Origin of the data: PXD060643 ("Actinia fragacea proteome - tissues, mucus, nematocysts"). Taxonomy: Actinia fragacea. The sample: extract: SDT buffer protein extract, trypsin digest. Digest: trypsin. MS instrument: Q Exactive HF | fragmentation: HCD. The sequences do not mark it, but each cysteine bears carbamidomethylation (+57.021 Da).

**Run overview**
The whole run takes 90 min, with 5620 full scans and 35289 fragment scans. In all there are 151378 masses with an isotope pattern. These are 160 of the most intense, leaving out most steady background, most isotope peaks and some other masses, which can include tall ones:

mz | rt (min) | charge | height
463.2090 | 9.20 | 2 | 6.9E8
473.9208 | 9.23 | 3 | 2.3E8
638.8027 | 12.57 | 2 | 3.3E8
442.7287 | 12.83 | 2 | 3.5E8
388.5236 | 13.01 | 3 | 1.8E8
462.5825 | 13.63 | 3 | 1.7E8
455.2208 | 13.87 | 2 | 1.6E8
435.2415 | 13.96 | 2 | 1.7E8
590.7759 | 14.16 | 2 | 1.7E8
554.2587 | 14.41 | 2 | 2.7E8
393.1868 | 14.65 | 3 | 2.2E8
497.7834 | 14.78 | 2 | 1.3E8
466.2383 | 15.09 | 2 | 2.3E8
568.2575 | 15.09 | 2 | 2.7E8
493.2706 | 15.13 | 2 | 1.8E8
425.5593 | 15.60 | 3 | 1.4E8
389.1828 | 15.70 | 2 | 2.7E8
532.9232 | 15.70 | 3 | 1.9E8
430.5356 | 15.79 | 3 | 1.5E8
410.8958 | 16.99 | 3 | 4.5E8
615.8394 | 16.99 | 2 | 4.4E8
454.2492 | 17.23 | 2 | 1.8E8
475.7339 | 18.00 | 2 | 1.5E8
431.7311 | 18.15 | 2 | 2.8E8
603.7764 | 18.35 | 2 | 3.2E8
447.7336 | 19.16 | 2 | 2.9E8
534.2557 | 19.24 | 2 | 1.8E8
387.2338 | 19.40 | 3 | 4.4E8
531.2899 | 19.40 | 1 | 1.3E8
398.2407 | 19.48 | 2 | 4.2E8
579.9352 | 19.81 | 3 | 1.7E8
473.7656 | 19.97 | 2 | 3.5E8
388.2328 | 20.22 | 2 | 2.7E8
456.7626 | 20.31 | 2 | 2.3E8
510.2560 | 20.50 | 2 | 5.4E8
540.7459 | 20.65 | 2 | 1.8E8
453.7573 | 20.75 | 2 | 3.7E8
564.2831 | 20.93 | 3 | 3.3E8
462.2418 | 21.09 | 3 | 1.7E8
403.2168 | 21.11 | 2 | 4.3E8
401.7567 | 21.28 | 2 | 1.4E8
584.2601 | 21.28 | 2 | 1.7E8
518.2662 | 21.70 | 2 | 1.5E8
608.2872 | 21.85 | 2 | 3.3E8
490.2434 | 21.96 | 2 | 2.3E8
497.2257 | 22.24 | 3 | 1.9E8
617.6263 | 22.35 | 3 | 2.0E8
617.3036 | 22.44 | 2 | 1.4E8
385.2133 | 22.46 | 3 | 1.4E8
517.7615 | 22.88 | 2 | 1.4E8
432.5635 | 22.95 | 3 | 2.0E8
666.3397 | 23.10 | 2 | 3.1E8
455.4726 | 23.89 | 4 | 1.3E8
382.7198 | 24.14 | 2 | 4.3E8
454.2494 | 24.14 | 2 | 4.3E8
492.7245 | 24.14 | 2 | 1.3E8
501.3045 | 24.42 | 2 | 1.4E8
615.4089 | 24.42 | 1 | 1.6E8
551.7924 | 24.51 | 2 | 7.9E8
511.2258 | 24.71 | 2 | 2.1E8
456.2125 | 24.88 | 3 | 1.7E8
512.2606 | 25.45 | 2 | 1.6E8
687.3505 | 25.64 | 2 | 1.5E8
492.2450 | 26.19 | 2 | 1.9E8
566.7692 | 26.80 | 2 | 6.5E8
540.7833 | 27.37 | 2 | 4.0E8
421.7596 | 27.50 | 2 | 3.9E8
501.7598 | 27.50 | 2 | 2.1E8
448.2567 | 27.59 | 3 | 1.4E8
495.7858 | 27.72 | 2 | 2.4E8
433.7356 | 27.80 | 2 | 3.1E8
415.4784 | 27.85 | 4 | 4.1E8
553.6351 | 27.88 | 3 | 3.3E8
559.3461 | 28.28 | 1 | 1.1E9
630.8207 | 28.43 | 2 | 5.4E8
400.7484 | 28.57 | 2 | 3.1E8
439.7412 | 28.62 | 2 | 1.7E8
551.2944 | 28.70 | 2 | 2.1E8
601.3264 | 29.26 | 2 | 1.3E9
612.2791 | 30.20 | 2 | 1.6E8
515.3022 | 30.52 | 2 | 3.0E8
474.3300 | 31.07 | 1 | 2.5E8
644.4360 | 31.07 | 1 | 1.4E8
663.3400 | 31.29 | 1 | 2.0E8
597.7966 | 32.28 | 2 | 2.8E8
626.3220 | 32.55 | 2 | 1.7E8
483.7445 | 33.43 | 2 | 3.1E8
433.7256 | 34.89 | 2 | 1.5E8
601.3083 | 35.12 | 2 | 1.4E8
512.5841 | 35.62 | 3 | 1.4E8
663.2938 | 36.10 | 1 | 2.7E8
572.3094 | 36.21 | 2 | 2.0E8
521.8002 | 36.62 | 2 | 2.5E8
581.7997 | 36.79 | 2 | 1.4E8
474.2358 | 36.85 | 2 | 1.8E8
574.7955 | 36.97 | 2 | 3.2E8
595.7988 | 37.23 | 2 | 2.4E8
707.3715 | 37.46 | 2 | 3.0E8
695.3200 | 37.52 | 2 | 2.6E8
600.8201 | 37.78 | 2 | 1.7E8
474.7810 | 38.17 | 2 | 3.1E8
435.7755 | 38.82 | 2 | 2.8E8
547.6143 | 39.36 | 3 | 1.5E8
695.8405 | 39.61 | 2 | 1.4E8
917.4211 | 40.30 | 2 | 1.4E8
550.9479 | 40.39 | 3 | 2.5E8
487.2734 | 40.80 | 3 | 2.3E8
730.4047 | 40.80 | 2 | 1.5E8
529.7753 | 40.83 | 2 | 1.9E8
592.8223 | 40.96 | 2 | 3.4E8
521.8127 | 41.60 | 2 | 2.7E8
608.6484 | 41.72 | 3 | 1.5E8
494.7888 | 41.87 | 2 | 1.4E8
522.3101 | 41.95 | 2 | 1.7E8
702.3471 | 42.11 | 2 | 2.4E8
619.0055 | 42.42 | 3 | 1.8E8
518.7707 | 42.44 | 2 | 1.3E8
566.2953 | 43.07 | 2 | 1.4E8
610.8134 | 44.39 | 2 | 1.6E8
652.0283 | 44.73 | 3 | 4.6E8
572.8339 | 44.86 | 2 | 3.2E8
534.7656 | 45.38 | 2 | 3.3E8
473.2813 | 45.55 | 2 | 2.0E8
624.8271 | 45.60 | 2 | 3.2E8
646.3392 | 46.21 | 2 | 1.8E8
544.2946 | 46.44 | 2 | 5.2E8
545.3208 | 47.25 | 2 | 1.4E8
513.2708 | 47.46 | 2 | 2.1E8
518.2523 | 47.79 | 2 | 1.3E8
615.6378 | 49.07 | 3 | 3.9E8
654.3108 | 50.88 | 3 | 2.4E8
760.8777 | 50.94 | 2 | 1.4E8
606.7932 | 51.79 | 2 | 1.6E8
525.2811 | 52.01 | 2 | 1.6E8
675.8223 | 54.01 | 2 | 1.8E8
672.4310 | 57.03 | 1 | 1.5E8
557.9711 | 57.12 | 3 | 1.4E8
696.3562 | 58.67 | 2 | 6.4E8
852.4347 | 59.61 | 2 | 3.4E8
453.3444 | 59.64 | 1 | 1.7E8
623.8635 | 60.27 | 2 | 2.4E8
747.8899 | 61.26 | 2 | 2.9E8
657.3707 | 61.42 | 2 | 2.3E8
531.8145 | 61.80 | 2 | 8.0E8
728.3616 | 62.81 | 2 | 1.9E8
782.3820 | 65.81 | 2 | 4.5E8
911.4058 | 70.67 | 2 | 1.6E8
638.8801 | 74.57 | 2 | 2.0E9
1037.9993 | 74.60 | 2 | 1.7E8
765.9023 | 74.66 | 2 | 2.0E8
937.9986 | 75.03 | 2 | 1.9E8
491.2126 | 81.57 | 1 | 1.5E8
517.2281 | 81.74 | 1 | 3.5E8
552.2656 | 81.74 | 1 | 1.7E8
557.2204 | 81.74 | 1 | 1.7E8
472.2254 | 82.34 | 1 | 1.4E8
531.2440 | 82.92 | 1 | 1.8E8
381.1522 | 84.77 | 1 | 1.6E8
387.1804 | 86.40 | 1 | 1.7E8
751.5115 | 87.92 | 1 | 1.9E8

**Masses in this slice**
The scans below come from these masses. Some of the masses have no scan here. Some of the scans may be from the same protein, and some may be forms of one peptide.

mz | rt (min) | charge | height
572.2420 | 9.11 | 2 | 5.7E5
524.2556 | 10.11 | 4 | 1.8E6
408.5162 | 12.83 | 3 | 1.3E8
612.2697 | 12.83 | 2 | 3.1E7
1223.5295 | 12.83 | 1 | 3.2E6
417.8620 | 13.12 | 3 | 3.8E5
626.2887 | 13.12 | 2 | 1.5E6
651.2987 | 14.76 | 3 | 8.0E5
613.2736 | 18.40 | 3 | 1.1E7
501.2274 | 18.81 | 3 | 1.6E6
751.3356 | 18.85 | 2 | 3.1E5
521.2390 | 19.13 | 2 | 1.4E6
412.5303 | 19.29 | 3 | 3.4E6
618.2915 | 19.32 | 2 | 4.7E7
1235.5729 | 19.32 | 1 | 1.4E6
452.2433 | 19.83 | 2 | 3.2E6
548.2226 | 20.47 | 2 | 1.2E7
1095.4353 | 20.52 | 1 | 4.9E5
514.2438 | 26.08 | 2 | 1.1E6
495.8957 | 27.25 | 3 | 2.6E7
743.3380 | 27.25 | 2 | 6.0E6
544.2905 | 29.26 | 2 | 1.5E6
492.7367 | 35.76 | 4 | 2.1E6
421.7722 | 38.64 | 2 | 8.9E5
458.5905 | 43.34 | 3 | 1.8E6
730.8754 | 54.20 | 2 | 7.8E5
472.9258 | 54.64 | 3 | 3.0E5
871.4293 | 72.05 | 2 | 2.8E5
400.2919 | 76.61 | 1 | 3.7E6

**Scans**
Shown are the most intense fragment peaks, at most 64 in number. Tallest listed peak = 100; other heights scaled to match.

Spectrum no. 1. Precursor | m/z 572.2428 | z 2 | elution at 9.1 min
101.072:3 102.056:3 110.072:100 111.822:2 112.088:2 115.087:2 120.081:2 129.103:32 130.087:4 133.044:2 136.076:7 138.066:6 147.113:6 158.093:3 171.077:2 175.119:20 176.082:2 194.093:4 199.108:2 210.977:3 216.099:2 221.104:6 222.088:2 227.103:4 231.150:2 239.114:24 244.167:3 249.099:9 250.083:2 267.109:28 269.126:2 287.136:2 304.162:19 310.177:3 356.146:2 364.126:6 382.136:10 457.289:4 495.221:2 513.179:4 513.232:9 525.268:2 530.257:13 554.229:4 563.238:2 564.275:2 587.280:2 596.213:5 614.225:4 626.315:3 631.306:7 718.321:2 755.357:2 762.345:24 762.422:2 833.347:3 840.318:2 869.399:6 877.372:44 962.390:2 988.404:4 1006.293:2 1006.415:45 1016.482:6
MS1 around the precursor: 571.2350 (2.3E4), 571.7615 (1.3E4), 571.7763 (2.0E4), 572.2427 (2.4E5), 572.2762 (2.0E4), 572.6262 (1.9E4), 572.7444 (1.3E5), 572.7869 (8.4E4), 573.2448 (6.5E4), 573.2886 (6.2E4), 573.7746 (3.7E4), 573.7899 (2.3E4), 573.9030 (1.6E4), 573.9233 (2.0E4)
Ion assignments: 175.119 (y1) | 304.162 (y2) | 530.257 (y4) | 631.306 (y5) | 762.345 (y6) | 877.372 (y7) | 1006.415 (y8) | 267.109 (b2) | 382.136 (b3) | 513.179 (b4) | 614.225 (b5) | 356.146 (b6 2+) | 840.318 (b7) | 158.093 (y1-NH3) | 287.136 (y2-NH3) | 513.232 (y4-NH3) | 988.404 (y8-H2O) | 249.099 (b2-H2O) | 364.126 (b3-H2O) | 596.213 (b5-H2O) | 239.114 (a2) | 563.238 (parent-H2O 2+) | 199.108 (int TP) | 227.103 (int PE) | 102.056 (immonium E) | 110.072 (immonium H) | 112.088 (immonium R-NH3)
ID: HEDMTPEER
Confidence in the match: 99%

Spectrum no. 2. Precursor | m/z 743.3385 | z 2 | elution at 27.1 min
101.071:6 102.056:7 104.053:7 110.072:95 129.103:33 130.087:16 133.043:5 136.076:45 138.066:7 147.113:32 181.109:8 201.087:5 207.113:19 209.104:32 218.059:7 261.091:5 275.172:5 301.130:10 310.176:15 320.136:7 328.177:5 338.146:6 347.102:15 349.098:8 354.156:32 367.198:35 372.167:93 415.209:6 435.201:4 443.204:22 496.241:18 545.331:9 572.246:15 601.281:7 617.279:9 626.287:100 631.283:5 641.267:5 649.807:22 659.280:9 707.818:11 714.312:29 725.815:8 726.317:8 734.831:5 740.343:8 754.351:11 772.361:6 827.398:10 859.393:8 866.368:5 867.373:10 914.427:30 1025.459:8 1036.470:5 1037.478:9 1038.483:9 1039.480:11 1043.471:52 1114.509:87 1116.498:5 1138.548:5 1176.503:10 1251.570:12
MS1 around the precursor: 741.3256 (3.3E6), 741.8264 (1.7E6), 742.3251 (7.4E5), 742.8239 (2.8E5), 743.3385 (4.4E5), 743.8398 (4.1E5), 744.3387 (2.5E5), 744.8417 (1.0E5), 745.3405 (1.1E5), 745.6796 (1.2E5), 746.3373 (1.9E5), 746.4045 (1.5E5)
Ion assignments: 147.113 (y1) | 310.176 (y2) | 367.198 (y3) | 496.241 (y4) | 714.312 (y6) | 827.398 (y7) | 914.427 (y8) | 1043.471 (y9) | 1114.509 (y10) | 1251.570 (y11) | 626.287 (y11 2+) | 707.818 (y12 2+) | 372.167 (b3) | 443.204 (b4) | 572.246 (b5) | 659.280 (b6) | 772.361 (b7) | 859.393 (b8) | 1176.503 (b11) | 129.103 (y1-H2O) | 130.087 (y1-NH3) | 1025.459 (y9-H2O) | 617.279 (y11-H2O 2+) | 354.156 (b3-H2O) | 641.267 (b6-H2O) | 754.351 (b7-H2O) | 207.113 (a2) | 415.209 (a4) | 631.283 (a6) | 734.831 (parent-NH3 2+) | 181.109 (int HA-CO) | 201.087 (int AE) | 209.104 (int HA) | 261.091 (int ME) | 301.130 (int YH) | 320.136 (int HAE-H2O) | 338.146 (int HAE) | 102.056 (immonium E) | 104.053 (immonium M) | 110.072 (immonium H) | 136.076 (immonium Y)
ID: AYHAESISMEGYK
Confidence in the match: 95%

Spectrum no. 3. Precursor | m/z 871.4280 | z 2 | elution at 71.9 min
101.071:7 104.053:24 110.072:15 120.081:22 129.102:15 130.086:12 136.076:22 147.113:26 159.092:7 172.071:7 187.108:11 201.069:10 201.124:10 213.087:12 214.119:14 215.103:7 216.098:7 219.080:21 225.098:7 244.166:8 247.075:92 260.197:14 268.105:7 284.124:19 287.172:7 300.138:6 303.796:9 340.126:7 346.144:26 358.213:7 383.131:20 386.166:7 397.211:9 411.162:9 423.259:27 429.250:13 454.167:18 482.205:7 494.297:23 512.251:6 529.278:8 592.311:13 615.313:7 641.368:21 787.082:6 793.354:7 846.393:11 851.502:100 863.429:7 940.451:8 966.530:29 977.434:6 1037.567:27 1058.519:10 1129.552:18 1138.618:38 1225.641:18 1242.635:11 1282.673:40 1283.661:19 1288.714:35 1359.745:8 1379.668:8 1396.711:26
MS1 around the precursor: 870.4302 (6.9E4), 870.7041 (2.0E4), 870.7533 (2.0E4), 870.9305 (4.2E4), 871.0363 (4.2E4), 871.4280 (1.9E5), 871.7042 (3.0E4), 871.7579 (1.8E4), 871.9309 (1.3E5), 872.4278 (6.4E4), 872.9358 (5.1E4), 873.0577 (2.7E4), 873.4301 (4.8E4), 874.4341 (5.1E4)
Ion assignments: 147.113 (y1) | 260.197 (y2) | 423.259 (y3) | 494.297 (y4) | 641.368 (y5) | 851.502 (y7) | 966.530 (y8) | 1037.567 (y9) | 1138.618 (y10) | 1225.641 (y11) | 1282.673 (y12) | 1396.711 (y13) | 247.075 (b2) | 346.144 (b3) | 129.102 (y1-H2O) | 130.086 (y1-NH3) | 219.080 (a2) | 172.071 (int NG) | 187.108 (int DV-CO) | 213.087 (int DP) | 214.119 (int VN) | 215.103 (int DV) | 284.124 (int ADP) | 358.213 (int PLF) | 386.166 (int DVNG) | 397.211 (int ADPL) | 429.250 (int PLFA) | 592.311 (int PLFAY) | 104.053 (immonium M) | 120.081 (immonium F) | 136.076 (immonium Y)
ID: MDVNGSTADPLFAYLK
Confidence in the match: 99%

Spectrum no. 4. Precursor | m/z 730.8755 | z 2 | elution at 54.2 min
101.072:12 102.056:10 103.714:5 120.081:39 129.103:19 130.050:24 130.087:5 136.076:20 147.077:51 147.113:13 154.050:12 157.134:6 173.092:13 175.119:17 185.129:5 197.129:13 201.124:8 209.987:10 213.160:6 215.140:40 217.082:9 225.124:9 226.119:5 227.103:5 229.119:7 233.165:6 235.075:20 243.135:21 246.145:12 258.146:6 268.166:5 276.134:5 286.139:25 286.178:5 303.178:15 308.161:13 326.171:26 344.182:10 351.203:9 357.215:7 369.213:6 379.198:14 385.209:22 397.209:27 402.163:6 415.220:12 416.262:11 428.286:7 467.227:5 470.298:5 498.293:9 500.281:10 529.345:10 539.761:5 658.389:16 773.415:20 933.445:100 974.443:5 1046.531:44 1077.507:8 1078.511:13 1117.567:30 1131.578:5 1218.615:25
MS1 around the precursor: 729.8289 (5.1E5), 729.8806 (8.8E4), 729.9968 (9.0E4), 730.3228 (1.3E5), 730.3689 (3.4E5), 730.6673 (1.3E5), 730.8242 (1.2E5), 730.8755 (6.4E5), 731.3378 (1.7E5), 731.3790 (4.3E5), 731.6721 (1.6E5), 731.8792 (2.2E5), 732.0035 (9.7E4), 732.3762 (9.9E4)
Ion assignments: 175.119 (y1) | 303.178 (y2) | 416.262 (y3) | 529.345 (y4) | 658.389 (y5) | 773.415 (y6) | 933.445 (y7) | 467.227 (y7 2+) | 1046.531 (y8) | 1117.567 (y9) | 1218.615 (y10) | 243.135 (b2) | 344.182 (b3) | 415.220 (b4) | 225.124 (b2-H2O) | 326.171 (b3-H2O) | 397.209 (b4-H2O) | 102.056 (a1) | 215.140 (a2) | 157.134 (int AI-CO) | 173.092 (int TA) | 185.129 (int AI) | 268.166 (int LTA-H2O) | 286.178 (int LTA) | 101.072 (immonium Q)
ID: ELTAICDELIQR
Confidence in the match: 99%

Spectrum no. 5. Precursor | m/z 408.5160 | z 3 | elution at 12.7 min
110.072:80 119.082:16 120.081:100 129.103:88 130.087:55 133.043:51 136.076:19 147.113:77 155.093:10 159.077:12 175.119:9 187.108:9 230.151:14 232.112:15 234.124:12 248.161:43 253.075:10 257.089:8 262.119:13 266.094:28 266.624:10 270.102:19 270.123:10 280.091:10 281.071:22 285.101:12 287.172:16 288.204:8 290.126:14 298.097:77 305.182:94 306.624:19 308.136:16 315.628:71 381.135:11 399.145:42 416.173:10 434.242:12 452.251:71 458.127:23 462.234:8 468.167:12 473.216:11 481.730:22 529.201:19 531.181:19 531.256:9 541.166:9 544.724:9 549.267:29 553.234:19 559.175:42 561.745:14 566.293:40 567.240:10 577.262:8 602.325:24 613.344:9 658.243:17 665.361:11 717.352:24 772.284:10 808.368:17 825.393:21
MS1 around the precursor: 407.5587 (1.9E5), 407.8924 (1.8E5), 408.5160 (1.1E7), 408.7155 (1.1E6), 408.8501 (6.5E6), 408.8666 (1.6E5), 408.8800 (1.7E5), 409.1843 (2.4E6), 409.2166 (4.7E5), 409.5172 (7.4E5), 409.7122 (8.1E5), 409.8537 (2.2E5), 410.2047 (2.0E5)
Ion assignments: 147.113 (y1) | 248.161 (y2) | 305.182 (y3) | 452.251 (y4) | 566.293 (y5) | 665.361 (y6) | 825.393 (y7) | 481.730 (y8 2+) | 561.745 (y9 2+) | 399.145 (b3) | 559.175 (b4) | 280.091 (b4 2+) | 658.243 (b5) | 772.284 (b6) | 129.103 (y1-H2O) | 130.087 (y1-NH3) | 230.151 (y2-H2O) | 287.172 (y3-H2O) | 434.242 (y4-H2O) | 549.267 (y5-NH3) | 808.368 (y7-NH3) | 473.216 (y8-NH3 2+) | 553.234 (y9-NH3 2+) | 381.135 (b3-H2O) | 541.166 (b4-H2O) | 531.181 (a4) | 159.077 (int GT) | 234.124 (int NF-CO) | 262.119 (int NF) | 270.102 (int CH-CO) | 298.097 (int CH) | 458.127 (int CHC) | 110.072 (immonium H) | 120.081 (immonium F) | 133.043 (immonium C(cam))
ID: TCHCVNFGTK
Confidence in the match: 99%

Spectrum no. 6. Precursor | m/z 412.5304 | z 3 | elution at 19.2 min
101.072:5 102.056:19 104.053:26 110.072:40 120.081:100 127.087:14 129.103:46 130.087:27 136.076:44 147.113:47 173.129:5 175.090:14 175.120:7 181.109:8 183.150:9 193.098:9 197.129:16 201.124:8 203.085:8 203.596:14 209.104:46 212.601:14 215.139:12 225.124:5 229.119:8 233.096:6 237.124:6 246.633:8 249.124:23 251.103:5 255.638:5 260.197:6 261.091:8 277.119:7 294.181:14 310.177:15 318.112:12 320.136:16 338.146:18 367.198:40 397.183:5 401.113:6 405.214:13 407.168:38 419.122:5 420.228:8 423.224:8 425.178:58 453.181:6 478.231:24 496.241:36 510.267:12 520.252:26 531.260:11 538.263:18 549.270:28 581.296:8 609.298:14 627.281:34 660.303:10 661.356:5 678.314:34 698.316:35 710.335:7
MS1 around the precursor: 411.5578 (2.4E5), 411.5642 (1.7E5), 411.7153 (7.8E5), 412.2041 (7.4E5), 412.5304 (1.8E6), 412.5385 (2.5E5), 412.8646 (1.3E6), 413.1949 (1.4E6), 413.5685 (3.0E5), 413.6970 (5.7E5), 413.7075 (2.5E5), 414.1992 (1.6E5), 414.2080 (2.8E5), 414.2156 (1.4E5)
Ion assignments: 147.113 (y1) | 310.177 (y2) | 367.198 (y3) | 496.241 (y4) | 627.281 (y5) | 698.316 (y6) | 209.104 (b2) | 338.146 (b3) | 425.178 (b4) | 538.263 (b5) | 609.298 (b6) | 129.103 (y1-H2O) | 130.087 (y1-NH3) | 478.231 (y4-H2O) | 320.136 (b3-H2O) | 407.168 (b4-H2O) | 520.252 (b5-H2O) | 181.109 (a2) | 397.183 (a4) | 510.267 (a5) | 173.129 (int SI-CO) | 175.090 (int AM-CO) | 201.124 (int SI) | 203.085 (int AM) | 233.096 (int ME-CO) | 261.091 (int ME) | 318.112 (int MEG) | 102.056 (immonium E) | 104.053 (immonium M) | 110.072 (immonium H) | 136.076 (immonium Y)
ID: HAESIAMEGYK
Confidence in the match: 99%

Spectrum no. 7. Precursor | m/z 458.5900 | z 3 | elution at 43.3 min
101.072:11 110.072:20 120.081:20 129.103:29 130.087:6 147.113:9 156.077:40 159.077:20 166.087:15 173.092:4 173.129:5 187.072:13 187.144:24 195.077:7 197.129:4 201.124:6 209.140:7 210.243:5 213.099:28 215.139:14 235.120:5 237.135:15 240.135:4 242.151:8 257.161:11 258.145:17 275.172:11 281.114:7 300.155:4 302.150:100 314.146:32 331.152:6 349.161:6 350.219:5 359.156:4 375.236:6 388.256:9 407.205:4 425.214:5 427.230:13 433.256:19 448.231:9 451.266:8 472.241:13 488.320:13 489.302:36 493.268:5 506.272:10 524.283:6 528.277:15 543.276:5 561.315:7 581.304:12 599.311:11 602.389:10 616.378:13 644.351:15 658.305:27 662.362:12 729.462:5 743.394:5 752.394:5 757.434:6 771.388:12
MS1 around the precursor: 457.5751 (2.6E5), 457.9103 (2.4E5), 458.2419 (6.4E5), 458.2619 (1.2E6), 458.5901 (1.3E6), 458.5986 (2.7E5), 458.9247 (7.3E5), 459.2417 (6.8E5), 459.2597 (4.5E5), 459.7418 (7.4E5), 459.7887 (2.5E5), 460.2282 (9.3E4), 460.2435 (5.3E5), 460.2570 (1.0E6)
Ion assignments: none
ID: none found

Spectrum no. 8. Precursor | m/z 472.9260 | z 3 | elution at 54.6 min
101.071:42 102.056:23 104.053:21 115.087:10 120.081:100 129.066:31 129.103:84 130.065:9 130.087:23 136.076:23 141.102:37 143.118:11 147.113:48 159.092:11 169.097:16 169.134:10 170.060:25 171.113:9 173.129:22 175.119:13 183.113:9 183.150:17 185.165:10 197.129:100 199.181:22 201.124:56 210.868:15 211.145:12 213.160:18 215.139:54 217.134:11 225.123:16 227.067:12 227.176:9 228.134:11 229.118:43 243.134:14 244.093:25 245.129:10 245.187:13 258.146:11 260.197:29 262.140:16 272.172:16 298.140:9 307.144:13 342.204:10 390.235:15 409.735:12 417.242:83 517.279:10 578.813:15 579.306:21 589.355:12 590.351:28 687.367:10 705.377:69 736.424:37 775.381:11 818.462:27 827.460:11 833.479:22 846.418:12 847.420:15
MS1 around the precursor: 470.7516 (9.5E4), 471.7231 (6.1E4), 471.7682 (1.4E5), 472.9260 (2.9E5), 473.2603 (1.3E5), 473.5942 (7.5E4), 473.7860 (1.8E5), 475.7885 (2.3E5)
Ion assignments: 147.113 (y1) | 262.140 (y2) | 390.235 (y3) | 590.351 (y5) | 705.377 (y6) | 818.462 (y7) | 409.735 (y7 2+) | 243.134 (b2) | 129.103 (y1-H2O) | 130.087 (y1-NH3) | 687.367 (y6-H2O) | 578.813 (y10-H2O 2+) | 579.306 (y10-NH3 2+) | 225.123 (b2-H2O) | 102.056 (a1) | 215.139 (a2) | 342.204 (int DLI) | 101.071 (immonium Q)
ID: EIQDLIDSLKDK
Confidence in the match: 99%

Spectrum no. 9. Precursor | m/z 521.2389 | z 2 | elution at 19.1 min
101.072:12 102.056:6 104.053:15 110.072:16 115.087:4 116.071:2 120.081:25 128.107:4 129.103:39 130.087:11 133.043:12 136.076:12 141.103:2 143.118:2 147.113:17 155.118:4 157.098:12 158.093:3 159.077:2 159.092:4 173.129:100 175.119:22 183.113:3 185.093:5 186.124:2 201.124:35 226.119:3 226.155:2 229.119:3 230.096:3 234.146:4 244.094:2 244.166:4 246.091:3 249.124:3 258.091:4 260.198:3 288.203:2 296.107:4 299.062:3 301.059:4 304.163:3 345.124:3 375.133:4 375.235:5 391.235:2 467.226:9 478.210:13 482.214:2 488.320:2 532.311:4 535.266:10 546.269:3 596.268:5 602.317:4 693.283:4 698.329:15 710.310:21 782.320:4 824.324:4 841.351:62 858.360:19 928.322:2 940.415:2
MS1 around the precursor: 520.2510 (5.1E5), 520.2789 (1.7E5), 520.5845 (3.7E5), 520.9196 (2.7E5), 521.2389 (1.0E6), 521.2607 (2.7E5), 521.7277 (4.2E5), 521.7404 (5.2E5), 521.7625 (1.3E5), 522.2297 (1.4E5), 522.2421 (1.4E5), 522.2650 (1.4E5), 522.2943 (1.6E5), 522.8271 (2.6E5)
Ion assignments: 175.119 (y1) | 304.163 (y2) | 467.226 (y3) | 596.268 (y4) | 710.310 (y5) | 841.351 (y6) | 940.415 (y7) | 201.124 (b2) | 158.093 (y1-NH3) | 693.283 (y5-NH3) | 824.324 (y6-NH3) | 183.113 (b2-H2O) | 173.129 (a2) | 244.094 (int NE) | 246.091 (int MN) | 375.133 (int MNE) | 102.056 (immonium E) | 104.053 (immonium M) | 136.076 (immonium Y)
ID: TVMNEYER
Confidence in the match: 99%

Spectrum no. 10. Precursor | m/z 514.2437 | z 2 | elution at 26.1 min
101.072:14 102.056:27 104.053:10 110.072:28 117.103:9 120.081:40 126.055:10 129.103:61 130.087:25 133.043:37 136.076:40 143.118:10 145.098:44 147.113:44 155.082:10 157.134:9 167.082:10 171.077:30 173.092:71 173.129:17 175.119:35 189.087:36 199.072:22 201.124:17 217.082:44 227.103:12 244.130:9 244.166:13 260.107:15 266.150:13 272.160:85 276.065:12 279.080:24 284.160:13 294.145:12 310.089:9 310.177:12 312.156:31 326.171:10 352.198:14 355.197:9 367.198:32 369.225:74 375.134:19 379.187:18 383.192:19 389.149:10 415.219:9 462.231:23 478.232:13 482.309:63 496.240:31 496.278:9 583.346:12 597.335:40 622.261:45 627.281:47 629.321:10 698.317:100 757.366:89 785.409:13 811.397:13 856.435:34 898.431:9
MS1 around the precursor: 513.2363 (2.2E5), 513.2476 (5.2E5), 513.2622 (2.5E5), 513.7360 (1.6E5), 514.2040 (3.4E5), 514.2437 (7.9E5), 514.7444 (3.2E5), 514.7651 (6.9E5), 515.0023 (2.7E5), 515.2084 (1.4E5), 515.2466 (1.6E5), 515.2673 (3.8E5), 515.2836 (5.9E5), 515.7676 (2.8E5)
Compared with scan 6, the neutral mass is about 208.10 Da lighter. Recurring here: that scan's y1, y2, y3, y4, y5 and y6. Moved by the same mass: scan 6's b4 to 217.082 (b2 here).
Ion assignments: 147.113 (y1) | 310.177 (y2) | 367.198 (y3) | 496.240 (y4) | 627.281 (y5) | 698.317 (y6) | 811.397 (y7) | 898.431 (y8) | 217.082 (b2) | 129.103 (y1-H2O) | 130.087 (y1-NH3) | 478.232 (y4-H2O) | 199.072 (b2-H2O) | 312.156 (b3-H2O) | 383.192 (b4-H2O) | 102.056 (a1) | 189.087 (a2) | 272.160 (int SIA) | 389.149 (int AMEG) | 104.053 (immonium M) | 136.076 (immonium Y)
ID: ESIAMEGYK
Confidence in the match: 99%

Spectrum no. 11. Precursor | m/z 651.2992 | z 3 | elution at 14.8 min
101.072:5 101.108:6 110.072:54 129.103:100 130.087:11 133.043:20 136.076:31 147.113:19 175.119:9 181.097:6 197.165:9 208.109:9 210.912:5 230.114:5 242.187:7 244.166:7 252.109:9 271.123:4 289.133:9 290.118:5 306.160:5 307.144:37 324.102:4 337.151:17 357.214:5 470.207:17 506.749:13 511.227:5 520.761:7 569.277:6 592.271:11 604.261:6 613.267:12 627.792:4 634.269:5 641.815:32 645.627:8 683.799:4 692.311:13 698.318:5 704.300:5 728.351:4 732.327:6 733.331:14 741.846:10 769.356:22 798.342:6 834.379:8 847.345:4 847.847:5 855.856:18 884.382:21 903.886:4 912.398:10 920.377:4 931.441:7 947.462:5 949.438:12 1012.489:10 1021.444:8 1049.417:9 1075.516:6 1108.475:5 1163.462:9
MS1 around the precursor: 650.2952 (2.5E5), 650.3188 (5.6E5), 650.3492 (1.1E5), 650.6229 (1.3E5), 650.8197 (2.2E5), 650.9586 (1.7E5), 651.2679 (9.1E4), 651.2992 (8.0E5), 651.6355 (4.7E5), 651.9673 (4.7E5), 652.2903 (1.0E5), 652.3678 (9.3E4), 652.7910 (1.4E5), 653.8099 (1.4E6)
Ion assignments: 147.113 (y1) | 307.144 (y2) | 470.207 (y3) | 569.277 (y4) | 698.318 (y5) | 884.382 (y7) | 1021.444 (y8) | 511.227 (y8 2+) | 1108.475 (y9) | 704.300 (y12 2+) | 798.342 (y14 2+) | 855.856 (y15 2+) | 912.398 (y16 2+) | 242.187 (b2) | 357.214 (b3) | 931.441 (b9) | 627.792 (b12 2+) | 692.311 (b13 2+) | 741.846 (b14 2+) | 129.103 (y1-H2O) | 130.087 (y1-NH3) | 289.133 (y2-H2O) | 290.118 (y2-NH3) | 847.345 (y15-NH3 2+) | 903.886 (y16-NH3 2+) | 683.799 (b13-NH3 2+) | 733.331 (b14-NH3 2+) | 101.108 (a1) | 645.627 (parent-NH3 3+) | 324.102 (int YC) | 110.072 (immonium H) | 133.043 (immonium C(cam)) | 136.076 (immonium Y) | 847.847 (y15-NH3 2+ isotope)
ID: KLDSTNANSHEGEVYCK
Confidence in the match: 99%

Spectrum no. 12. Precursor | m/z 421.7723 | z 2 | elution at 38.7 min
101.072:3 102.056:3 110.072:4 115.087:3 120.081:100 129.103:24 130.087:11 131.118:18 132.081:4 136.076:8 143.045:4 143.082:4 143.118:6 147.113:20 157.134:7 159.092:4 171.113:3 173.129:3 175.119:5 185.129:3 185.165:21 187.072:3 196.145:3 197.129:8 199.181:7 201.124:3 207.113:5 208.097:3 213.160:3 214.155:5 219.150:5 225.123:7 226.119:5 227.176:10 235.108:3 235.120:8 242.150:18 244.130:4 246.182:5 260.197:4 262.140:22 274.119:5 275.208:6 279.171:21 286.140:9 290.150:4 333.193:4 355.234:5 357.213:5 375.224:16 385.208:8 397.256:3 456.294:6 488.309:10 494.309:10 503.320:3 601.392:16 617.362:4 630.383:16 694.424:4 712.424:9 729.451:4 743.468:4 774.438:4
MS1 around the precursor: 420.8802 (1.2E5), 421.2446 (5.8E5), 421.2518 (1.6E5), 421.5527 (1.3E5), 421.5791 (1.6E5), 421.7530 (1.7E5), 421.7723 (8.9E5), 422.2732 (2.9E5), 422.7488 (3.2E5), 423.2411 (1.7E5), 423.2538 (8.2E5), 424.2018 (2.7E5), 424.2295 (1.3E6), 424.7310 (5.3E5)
Ion assignments: 147.113 (y1) | 262.140 (y2) | 375.224 (y3) | 488.309 (y4) | 601.392 (y5) | 729.451 (y6) | 242.150 (b2) | 355.234 (b3) | 129.103 (y1-H2O) | 130.087 (y1-NH3) | 244.130 (y2-H2O) | 357.213 (y3-H2O) | 712.424 (y6-NH3) | 225.123 (b2-NH3) | 214.155 (a2) | 101.072 (immonium Q)
ID: LQILIDK
Confidence in the match: 95%

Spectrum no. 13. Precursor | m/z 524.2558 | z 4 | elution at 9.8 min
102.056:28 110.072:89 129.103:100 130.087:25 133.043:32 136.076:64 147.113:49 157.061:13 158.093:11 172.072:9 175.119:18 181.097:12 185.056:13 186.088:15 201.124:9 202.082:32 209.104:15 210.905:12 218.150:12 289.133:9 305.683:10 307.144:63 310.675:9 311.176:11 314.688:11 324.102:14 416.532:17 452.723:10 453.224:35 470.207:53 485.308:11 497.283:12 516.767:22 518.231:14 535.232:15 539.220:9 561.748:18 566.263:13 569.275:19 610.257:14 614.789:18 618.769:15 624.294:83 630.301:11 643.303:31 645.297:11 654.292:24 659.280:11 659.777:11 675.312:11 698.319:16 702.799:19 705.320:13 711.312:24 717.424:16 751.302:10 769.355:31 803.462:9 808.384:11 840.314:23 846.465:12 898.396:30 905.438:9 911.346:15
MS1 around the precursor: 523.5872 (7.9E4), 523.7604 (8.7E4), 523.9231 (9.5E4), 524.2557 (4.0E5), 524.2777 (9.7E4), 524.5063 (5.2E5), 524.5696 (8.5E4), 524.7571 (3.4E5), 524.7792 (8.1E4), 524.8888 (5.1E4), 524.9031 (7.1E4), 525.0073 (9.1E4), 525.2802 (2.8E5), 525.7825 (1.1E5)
Against scan 11, the neutral mass is about 142.12 Da heavier. Shared peaks include scan 11's y1, y2, y3 and y4.
Ion assignments: 147.113 (y1) | 307.144 (y2) | 470.207 (y3) | 569.275 (y4) | 769.355 (y6) | 898.396 (y7) | 518.231 (y8 2+) | 561.748 (y9 2+) | 618.769 (y10 2+) | 654.292 (y11 2+) | 711.312 (y12 2+) | 129.103 (b2 2+) | 485.308 (b4) | 130.087 (y1-NH3) | 289.133 (y2-H2O) | 610.257 (y10-NH3 2+) | 702.799 (y12-NH3 2+) | 158.093 (int NA-CO) | 186.088 (int NA) | 202.082 (int NS) | 324.102 (int YC) | 102.056 (immonium E) | 110.072 (immonium H) | 133.043 (immonium C(cam)) | 136.076 (immonium Y)
ID: KKLDSTNANSHEGE(me)VYCK
Confidence in the match: 75%
Not ruled out: KKLDSTNANSHE(me)GEVYCK, 10%
Localization is not certain.

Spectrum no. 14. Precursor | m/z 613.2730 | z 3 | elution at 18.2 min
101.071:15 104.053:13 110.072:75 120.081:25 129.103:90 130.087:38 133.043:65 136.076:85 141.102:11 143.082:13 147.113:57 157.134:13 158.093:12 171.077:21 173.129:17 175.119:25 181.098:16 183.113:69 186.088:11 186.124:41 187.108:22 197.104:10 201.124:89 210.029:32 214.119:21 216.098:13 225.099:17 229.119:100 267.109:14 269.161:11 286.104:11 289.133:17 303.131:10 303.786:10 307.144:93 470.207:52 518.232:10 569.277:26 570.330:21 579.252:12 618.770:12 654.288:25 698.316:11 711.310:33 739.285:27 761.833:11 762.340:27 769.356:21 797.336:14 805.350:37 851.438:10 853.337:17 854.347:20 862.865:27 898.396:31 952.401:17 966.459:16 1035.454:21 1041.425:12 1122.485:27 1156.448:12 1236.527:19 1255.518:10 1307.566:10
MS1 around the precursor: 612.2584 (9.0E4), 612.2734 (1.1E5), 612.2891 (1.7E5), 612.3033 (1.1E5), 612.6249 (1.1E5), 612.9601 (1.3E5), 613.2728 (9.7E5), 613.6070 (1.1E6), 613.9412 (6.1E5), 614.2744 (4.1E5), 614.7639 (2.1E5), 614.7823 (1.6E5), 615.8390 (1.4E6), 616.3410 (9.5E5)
Relative to scan 11, the neutral mass is about 114.08 Da lighter. The peaks in common include scan 11's y1, y2, y3 and y4.
Ion assignments: 147.113 (y1) | 307.144 (y2) | 470.207 (y3) | 569.277 (y4) | 769.356 (y6) | 898.396 (y7) | 1035.454 (y8) | 518.232 (y8 2+) | 1122.485 (y9) | 1236.527 (y10) | 618.770 (y10 2+) | 1307.566 (y11) | 654.288 (y11 2+) | 711.310 (y12 2+) | 761.833 (y13 2+) | 805.350 (y14 2+) | 862.865 (y15 2+) | 229.119 (b2) | 129.103 (y1-H2O) | 130.087 (y1-NH3) | 289.133 (y2-H2O) | 854.347 (y15-NH3 2+) | 698.316 (b7-H2O) | 201.124 (a2) | 158.093 (int NA-CO) | 186.088 (int NA) | 197.104 (int SH-CO) | 216.098 (int TN) | 225.099 (int SH) | 267.109 (int HE) | 303.131 (int STN) | 110.072 (immonium H) | 133.043 (immonium C(cam)) | 136.076 (immonium Y)
ID: LDSTNANSHEGE(me)VYCK
Confidence in the match: 70%
Not ruled out: LDSTNANSHE(me)GEVYCK, 10%
Localization is not certain.

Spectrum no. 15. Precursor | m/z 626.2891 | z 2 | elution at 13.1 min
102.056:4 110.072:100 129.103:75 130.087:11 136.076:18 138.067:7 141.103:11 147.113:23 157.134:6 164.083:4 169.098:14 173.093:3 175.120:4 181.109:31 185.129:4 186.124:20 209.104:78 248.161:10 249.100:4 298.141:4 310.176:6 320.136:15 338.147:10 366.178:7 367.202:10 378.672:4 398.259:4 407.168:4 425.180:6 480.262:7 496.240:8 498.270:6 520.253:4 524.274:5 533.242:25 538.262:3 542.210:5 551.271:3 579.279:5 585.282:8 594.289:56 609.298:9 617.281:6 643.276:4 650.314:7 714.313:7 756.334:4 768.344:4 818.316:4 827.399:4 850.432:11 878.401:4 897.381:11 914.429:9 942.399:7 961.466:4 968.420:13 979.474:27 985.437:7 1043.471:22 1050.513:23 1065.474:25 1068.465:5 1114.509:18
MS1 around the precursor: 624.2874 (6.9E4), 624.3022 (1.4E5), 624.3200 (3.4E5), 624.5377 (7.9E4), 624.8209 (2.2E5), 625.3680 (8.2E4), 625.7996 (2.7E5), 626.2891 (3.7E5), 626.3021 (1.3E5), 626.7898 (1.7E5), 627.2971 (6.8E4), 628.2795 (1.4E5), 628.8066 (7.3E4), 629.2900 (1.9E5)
Relative to scan 6, this peptide measures about 15.99 Da heavier. The peaks in common include scan 6's b3, b4, b5, b6, y1, y2, y3 and y4. Moved by the same mass: scan 6's y5 to 643.276, y6 to 714.313.
Ion assignments: 147.113 (y1) | 310.176 (y2) | 367.202 (y3) | 496.240 (y4) | 643.276 (y5) | 714.313 (y6) | 827.399 (y7) | 914.429 (y8) | 1043.471 (y9) | 1114.509 (y10) | 209.104 (b2) | 338.147 (b3) | 425.180 (b4) | 538.262 (b5) | 609.298 (b6) | 756.334 (b7) | 378.672 (b7 2+) | 942.399 (b9) | 129.103 (y1-H2O) | 130.087 (y1-NH3) | 579.279 (y5-CH4SO) | 650.314 (y6-CH4SO) | 850.432 (y8-CH4SO) | 979.474 (y9-CH4SO) | 1050.513 (y10-CH4SO) | 320.136 (b3-H2O) | 407.168 (b4-H2O) | 520.253 (b5-H2O) | 878.401 (b9-CH4SO) | 181.109 (a2) | 594.289 (parent-CH4SO 2+) | 617.281 (parent-H2O 2+) | 157.134 (int IA-CO) | 185.129 (int IA) | 102.056 (immonium E) | 110.072 (immonium H) | 136.076 (immonium Y)
ID: HAESIAM(ox)EGYK
Confidence in the match: 99%

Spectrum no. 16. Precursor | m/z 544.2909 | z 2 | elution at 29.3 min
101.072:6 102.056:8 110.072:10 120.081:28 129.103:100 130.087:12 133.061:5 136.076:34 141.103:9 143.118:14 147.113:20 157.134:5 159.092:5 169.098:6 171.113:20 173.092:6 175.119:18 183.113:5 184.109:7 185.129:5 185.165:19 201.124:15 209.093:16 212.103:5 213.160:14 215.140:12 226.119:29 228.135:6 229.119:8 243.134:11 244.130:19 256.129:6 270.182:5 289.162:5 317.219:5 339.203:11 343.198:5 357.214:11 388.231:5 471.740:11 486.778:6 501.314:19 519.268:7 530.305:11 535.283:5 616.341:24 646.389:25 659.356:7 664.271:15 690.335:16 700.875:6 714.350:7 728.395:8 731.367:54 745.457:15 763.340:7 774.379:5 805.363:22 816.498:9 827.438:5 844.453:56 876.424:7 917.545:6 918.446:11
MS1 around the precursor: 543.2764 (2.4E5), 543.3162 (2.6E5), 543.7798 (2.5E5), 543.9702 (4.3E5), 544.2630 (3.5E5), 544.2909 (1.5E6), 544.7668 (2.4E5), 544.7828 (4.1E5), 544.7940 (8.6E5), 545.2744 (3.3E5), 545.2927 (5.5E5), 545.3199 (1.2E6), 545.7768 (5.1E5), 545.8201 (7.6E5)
Ion assignments: 175.119 (y1) | 289.162 (y2) | 388.231 (y3) | 501.314 (y4) | 616.341 (y5) | 731.367 (y6) | 844.453 (y7) | 486.778 (y8 2+) | 244.130 (b2) | 357.214 (b3) | 226.119 (b2-H2O) | 339.203 (b3-H2O) | 535.283 (parent-H2O 2+)
ID: DKLDDLVNR
Confidence in the match: 99%

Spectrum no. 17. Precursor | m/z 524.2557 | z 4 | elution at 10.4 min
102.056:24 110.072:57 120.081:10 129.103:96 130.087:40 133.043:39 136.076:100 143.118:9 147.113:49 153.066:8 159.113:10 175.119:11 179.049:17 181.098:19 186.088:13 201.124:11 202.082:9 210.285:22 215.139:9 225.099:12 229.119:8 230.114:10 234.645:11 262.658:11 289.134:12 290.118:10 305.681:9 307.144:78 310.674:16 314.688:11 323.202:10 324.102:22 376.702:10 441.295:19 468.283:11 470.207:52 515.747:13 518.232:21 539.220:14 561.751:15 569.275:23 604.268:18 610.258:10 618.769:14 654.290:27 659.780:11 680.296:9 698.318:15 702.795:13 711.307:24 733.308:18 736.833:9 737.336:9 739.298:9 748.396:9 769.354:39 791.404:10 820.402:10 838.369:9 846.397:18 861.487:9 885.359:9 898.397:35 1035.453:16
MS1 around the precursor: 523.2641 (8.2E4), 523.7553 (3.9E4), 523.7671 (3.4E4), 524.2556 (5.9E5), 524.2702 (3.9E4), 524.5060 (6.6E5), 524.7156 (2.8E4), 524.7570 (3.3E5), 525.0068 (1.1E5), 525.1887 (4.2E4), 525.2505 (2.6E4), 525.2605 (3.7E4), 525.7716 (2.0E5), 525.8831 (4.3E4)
Compared with scan 11, the neutral mass is about 142.12 Da heavier. Recurring here: scan 11's y1, y2, y3 and y4.
Ion assignments: 147.113 (y1) | 307.144 (y2) | 470.207 (y3) | 569.275 (y4) | 769.354 (y6) | 898.397 (y7) | 1035.453 (y8) | 518.232 (y8 2+) | 561.751 (y9 2+) | 618.769 (y10 2+) | 654.290 (y11 2+) | 711.307 (y12 2+) | 129.103 (b2 2+) | 130.087 (y1-NH3) | 289.134 (y2-H2O) | 290.118 (y2-NH3) | 610.258 (y10-NH3 2+) | 702.795 (y12-NH3 2+) | 468.283 (b4-NH3) | 234.645 (b4-NH3 2+) | 186.088 (int NA) | 201.124 (int LD-CO) | 202.082 (int NS) | 225.099 (int SH) | 229.119 (int LD) | 324.102 (int YC) | 102.056 (immonium E) | 110.072 (immonium H) | 133.043 (immonium C(cam)) | 136.076 (immonium Y)
ID: KKLDSTNANSHEGE(me)VYCK
Confidence in the match: 65%
Not ruled out: KKLDSTNANSHE(me)GEVYCK, 10%
Localization is not certain.

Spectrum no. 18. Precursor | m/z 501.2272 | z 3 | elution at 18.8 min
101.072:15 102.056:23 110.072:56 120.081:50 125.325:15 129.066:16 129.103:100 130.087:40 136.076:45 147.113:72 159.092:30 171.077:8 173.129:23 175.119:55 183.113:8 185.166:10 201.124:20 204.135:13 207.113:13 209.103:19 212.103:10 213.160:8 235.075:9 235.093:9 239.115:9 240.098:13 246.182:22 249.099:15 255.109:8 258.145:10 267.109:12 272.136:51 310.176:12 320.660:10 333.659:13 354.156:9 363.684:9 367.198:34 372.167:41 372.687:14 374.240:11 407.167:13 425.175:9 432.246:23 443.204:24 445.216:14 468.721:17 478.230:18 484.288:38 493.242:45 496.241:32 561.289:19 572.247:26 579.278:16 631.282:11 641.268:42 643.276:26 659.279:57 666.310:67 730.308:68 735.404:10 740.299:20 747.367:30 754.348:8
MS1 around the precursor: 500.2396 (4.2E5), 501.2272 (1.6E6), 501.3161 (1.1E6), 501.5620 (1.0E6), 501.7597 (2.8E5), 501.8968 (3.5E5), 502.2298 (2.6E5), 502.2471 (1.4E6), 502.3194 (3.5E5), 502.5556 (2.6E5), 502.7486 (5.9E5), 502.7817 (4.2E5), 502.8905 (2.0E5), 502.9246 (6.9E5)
Relative to scan 2, the neutral mass is about 16.00 Da heavier. Recurring here: that scan's b3, b4, b5, b6, y1, y2, y3 and y4. Moved by the same mass: scan 2's y6 to 730.308.
Ion assignments: 147.113 (y1) | 310.176 (y2) | 367.198 (y3) | 496.241 (y4) | 643.276 (y5) | 730.308 (y6) | 372.167 (b3) | 443.204 (b4) | 572.247 (b5) | 659.279 (b6) | 129.103 (y1-H2O) | 130.087 (y1-NH3) | 478.230 (y4-H2O) | 579.278 (y5-CH4SO) | 666.310 (y6-CH4SO) | 354.156 (b3-H2O) | 641.268 (b6-H2O) | 754.348 (b7-H2O) | 207.113 (a2) | 631.282 (a6) | 425.175 (int HAES) | 102.056 (immonium E) | 110.072 (immonium H) | 136.076 (immonium Y)
ID: AYHAESISM(ox)EGYK
Confidence in the match: 99%

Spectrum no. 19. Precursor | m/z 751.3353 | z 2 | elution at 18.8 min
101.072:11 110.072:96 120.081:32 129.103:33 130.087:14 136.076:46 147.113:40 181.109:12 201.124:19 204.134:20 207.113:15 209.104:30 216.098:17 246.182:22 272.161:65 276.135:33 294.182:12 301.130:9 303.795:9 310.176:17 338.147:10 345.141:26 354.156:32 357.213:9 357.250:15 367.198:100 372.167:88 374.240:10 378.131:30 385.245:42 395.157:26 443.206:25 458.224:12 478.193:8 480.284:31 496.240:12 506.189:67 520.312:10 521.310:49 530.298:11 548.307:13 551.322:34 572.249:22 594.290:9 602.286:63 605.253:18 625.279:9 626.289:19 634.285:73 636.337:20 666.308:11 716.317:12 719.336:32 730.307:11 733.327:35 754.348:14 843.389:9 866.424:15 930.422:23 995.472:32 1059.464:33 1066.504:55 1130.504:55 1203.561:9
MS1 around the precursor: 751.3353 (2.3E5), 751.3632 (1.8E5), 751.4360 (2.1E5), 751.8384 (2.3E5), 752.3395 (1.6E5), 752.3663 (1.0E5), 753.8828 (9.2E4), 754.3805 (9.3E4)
The same neutral mass as scan 18, at another charge and at about the same time. The peaks in common include scan 18's b3, b4, b5, y1, y2, y3, y4 and y6.
Ion assignments: 147.113 (y1) | 310.176 (y2) | 367.198 (y3) | 496.240 (y4) | 730.307 (y6) | 843.389 (y7) | 930.422 (y8) | 1059.464 (y9) | 1130.504 (y10) | 634.285 (y11 2+) | 372.167 (b3) | 443.206 (b4) | 572.249 (b5) | 129.103 (y1-H2O) | 130.087 (y1-NH3) | 666.308 (y6-CH4SO) | 866.424 (y8-CH4SO) | 995.472 (y9-CH4SO) | 1066.504 (y10-CH4SO) | 1203.561 (y11-CH4SO) | 602.286 (y11-CH4SO 2+) | 625.279 (y11-H2O 2+) | 354.156 (b3-H2O) | 754.348 (b7-H2O) | 207.113 (a2) | 719.336 (parent-CH4SO 2+) | 181.109 (int HA-CO) | 201.124 (int SI) | 209.104 (int HA) | 301.130 (int YH) | 338.147 (int HAE) | 110.072 (immonium H) | 136.076 (immonium Y)
ID: AYHAESISM(ox)EGYK
Confidence in the match: 99%

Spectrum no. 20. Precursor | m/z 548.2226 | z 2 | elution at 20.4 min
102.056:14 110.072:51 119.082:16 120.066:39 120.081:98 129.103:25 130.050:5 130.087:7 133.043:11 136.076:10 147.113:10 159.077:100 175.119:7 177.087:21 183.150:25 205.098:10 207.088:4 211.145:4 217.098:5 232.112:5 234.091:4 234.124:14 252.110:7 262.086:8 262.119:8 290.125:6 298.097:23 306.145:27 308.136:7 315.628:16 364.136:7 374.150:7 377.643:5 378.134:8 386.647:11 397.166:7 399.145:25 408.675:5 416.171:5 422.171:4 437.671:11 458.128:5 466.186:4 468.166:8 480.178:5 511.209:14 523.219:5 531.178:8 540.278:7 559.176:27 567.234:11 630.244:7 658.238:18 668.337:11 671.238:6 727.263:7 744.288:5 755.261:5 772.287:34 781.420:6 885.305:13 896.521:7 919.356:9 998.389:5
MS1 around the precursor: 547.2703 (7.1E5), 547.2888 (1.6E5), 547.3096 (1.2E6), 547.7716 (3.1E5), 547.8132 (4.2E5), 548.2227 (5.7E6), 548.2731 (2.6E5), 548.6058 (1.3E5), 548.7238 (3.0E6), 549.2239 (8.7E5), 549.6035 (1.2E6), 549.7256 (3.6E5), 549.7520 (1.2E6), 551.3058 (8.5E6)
Relative to scan 5, this peptide measures about 128.10 Da lighter. The peaks in common include that scan's b3, b4, b5 and b6. Shifted by that mass: that scan's y2 to 120.066 (y1 here), y3 to 177.087 (y2 here).
Ion assignments: 120.066 (y1) | 177.087 (y2) | 262.086 (b2) | 399.145 (b3) | 559.176 (b4) | 658.238 (b5) | 772.287 (b6) | 386.647 (b6 2+) | 919.356 (b7) | 102.056 (y1-H2O) | 159.077 (y2-H2O) | 306.145 (y3-H2O) | 408.675 (y7-H2O 2+) | 755.261 (b6-NH3) | 377.643 (b6-H2O 2+) | 378.134 (b6-NH3 2+) | 480.178 (b8-NH3 2+) | 234.091 (a2) | 531.178 (a4) | 744.288 (a6) | 205.098 (int FG) | 234.124 (int NF-CO) | 262.119 (int NF) | 298.097 (int CH) | 374.150 (int CVN) | 397.166 (int HCV) | 458.128 (int CHC) | 511.209 (int HCVN) | 110.072 (immonium H) | 120.081 (immonium F) | 133.043 (immonium C(cam))
ID: TCHCVNFGT
Confidence in the match: 99%

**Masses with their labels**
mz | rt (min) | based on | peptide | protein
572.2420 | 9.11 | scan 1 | HEDMTPEER | Microtubule-actin cross-linking factor 1-like (A0A6P8IUX8)
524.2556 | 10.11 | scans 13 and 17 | KKLDSTNANSHEGE(me)VYCK (uncertain) | Cysteine and glycine-rich protein 1-like (A0A6P8IYN5), if the peptide is right
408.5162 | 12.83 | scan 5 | TCHCVNFGTK | Cysteine and glycine-rich protein 1-like (A0A6P8IYN5)
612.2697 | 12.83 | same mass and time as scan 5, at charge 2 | TCHCVNFGTK | Cysteine and glycine-rich protein 1-like (A0A6P8IYN5)
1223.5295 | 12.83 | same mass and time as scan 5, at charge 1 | TCHCVNFGTK | Cysteine and glycine-rich protein 1-like (A0A6P8IYN5)
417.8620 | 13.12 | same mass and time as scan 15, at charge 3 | HAESIAM(ox)EGYK | Cysteine and glycine-rich protein 1-like (A0A6P8IYN5)
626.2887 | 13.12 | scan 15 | HAESIAM(ox)EGYK | Cysteine and glycine-rich protein 1-like (A0A6P8IYN5)
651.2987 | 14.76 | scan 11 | KLDSTNANSHEGEVYCK | Cysteine and glycine-rich protein 1-like (A0A6P8IYN5)
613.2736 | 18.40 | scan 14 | LDSTNANSHEGE(me)VYCK (uncertain) | Cysteine and glycine-rich protein 1-like (A0A6P8IYN5), if the peptide is right
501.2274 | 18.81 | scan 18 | AYHAESISM(ox)EGYK | Cysteine and glycine-rich protein 1-like (A0A6P8IYN5)
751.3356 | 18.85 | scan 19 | AYHAESISM(ox)EGYK | Cysteine and glycine-rich protein 1-like (A0A6P8IYN5)
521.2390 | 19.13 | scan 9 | TVMNEYER | Transforming acidic coiled-coil-containing protein 3-like (A0A6P8HD01)
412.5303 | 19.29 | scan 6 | HAESIAMEGYK | Cysteine and glycine-rich protein 1-like (A0A6P8IYN5)
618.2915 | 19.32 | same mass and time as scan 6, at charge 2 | HAESIAMEGYK | Cysteine and glycine-rich protein 1-like (A0A6P8IYN5)
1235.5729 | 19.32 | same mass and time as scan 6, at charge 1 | HAESIAMEGYK | Cysteine and glycine-rich protein 1-like (A0A6P8IYN5)
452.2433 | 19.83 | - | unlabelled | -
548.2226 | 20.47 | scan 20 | TCHCVNFGT | Cysteine and glycine-rich protein 1-like (A0A6P8IYN5)
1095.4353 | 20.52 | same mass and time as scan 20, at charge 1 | TCHCVNFGT | Cysteine and glycine-rich protein 1-like (A0A6P8IYN5)
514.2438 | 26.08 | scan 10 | ESIAMEGYK | Cysteine and glycine-rich protein 1-like (A0A6P8IYN5)
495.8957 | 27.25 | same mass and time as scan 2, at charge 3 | AYHAESISMEGYK | Cysteine and glycine-rich protein 1-like (A0A6P8IYN5)
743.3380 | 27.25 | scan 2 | AYHAESISMEGYK | Cysteine and glycine-rich protein 1-like (A0A6P8IYN5)
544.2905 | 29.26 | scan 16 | DKLDDLVNR | Microtubule-actin cross-linking factor 1-like (A0A6P8IUX8)
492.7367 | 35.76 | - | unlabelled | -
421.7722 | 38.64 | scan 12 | LQILIDK | Sarcolemmal membrane-associated protein-like (A0A6P8J0T3)
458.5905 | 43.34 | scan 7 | unlabelled | -
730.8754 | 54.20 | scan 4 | ELTAICDELIQR | Transforming acidic coiled-coil-containing protein 3-like (A0A6P8HD01)
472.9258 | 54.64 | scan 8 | EIQDLIDSLKDK | Microtubule-actin cross-linking factor 1-like (A0A6P8IUX8)
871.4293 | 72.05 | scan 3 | MDVNGSTADPLFAYLK | Glutathione peroxidase (A0A6P8HZM0)
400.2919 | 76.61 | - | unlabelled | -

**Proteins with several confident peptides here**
- Scans 1, 8 and 16: 3 peptides of Microtubule-actin cross-linking factor 1-like (LOC116304392, A0A6P8IUX8, Actinia tenebrosa). These scans cover residues 1598-1606, 1837-1845 and 2901-2912 of its 5568 residues.
- Scans 2, 5, 6, 10, 11, 15, 18, 19 and 20: 6 peptides of Cysteine and glycine-rich protein 1-like (LOC116306377, A0A6P8IYN5, Actinia tenebrosa). These scans cover residues 25-35, 66-75, 156-168 and 182-198 of its 223 residues. Scans 13, 14 and 17 may belong here too.
- Scans 4 and 9: 2 peptides of Transforming acidic coiled-coil-containing protein 3-like (LOC116291270, A0A6P8HD01, Actinia tenebrosa). These scans cover residues 700-707 and 849-860 of its 865 residues.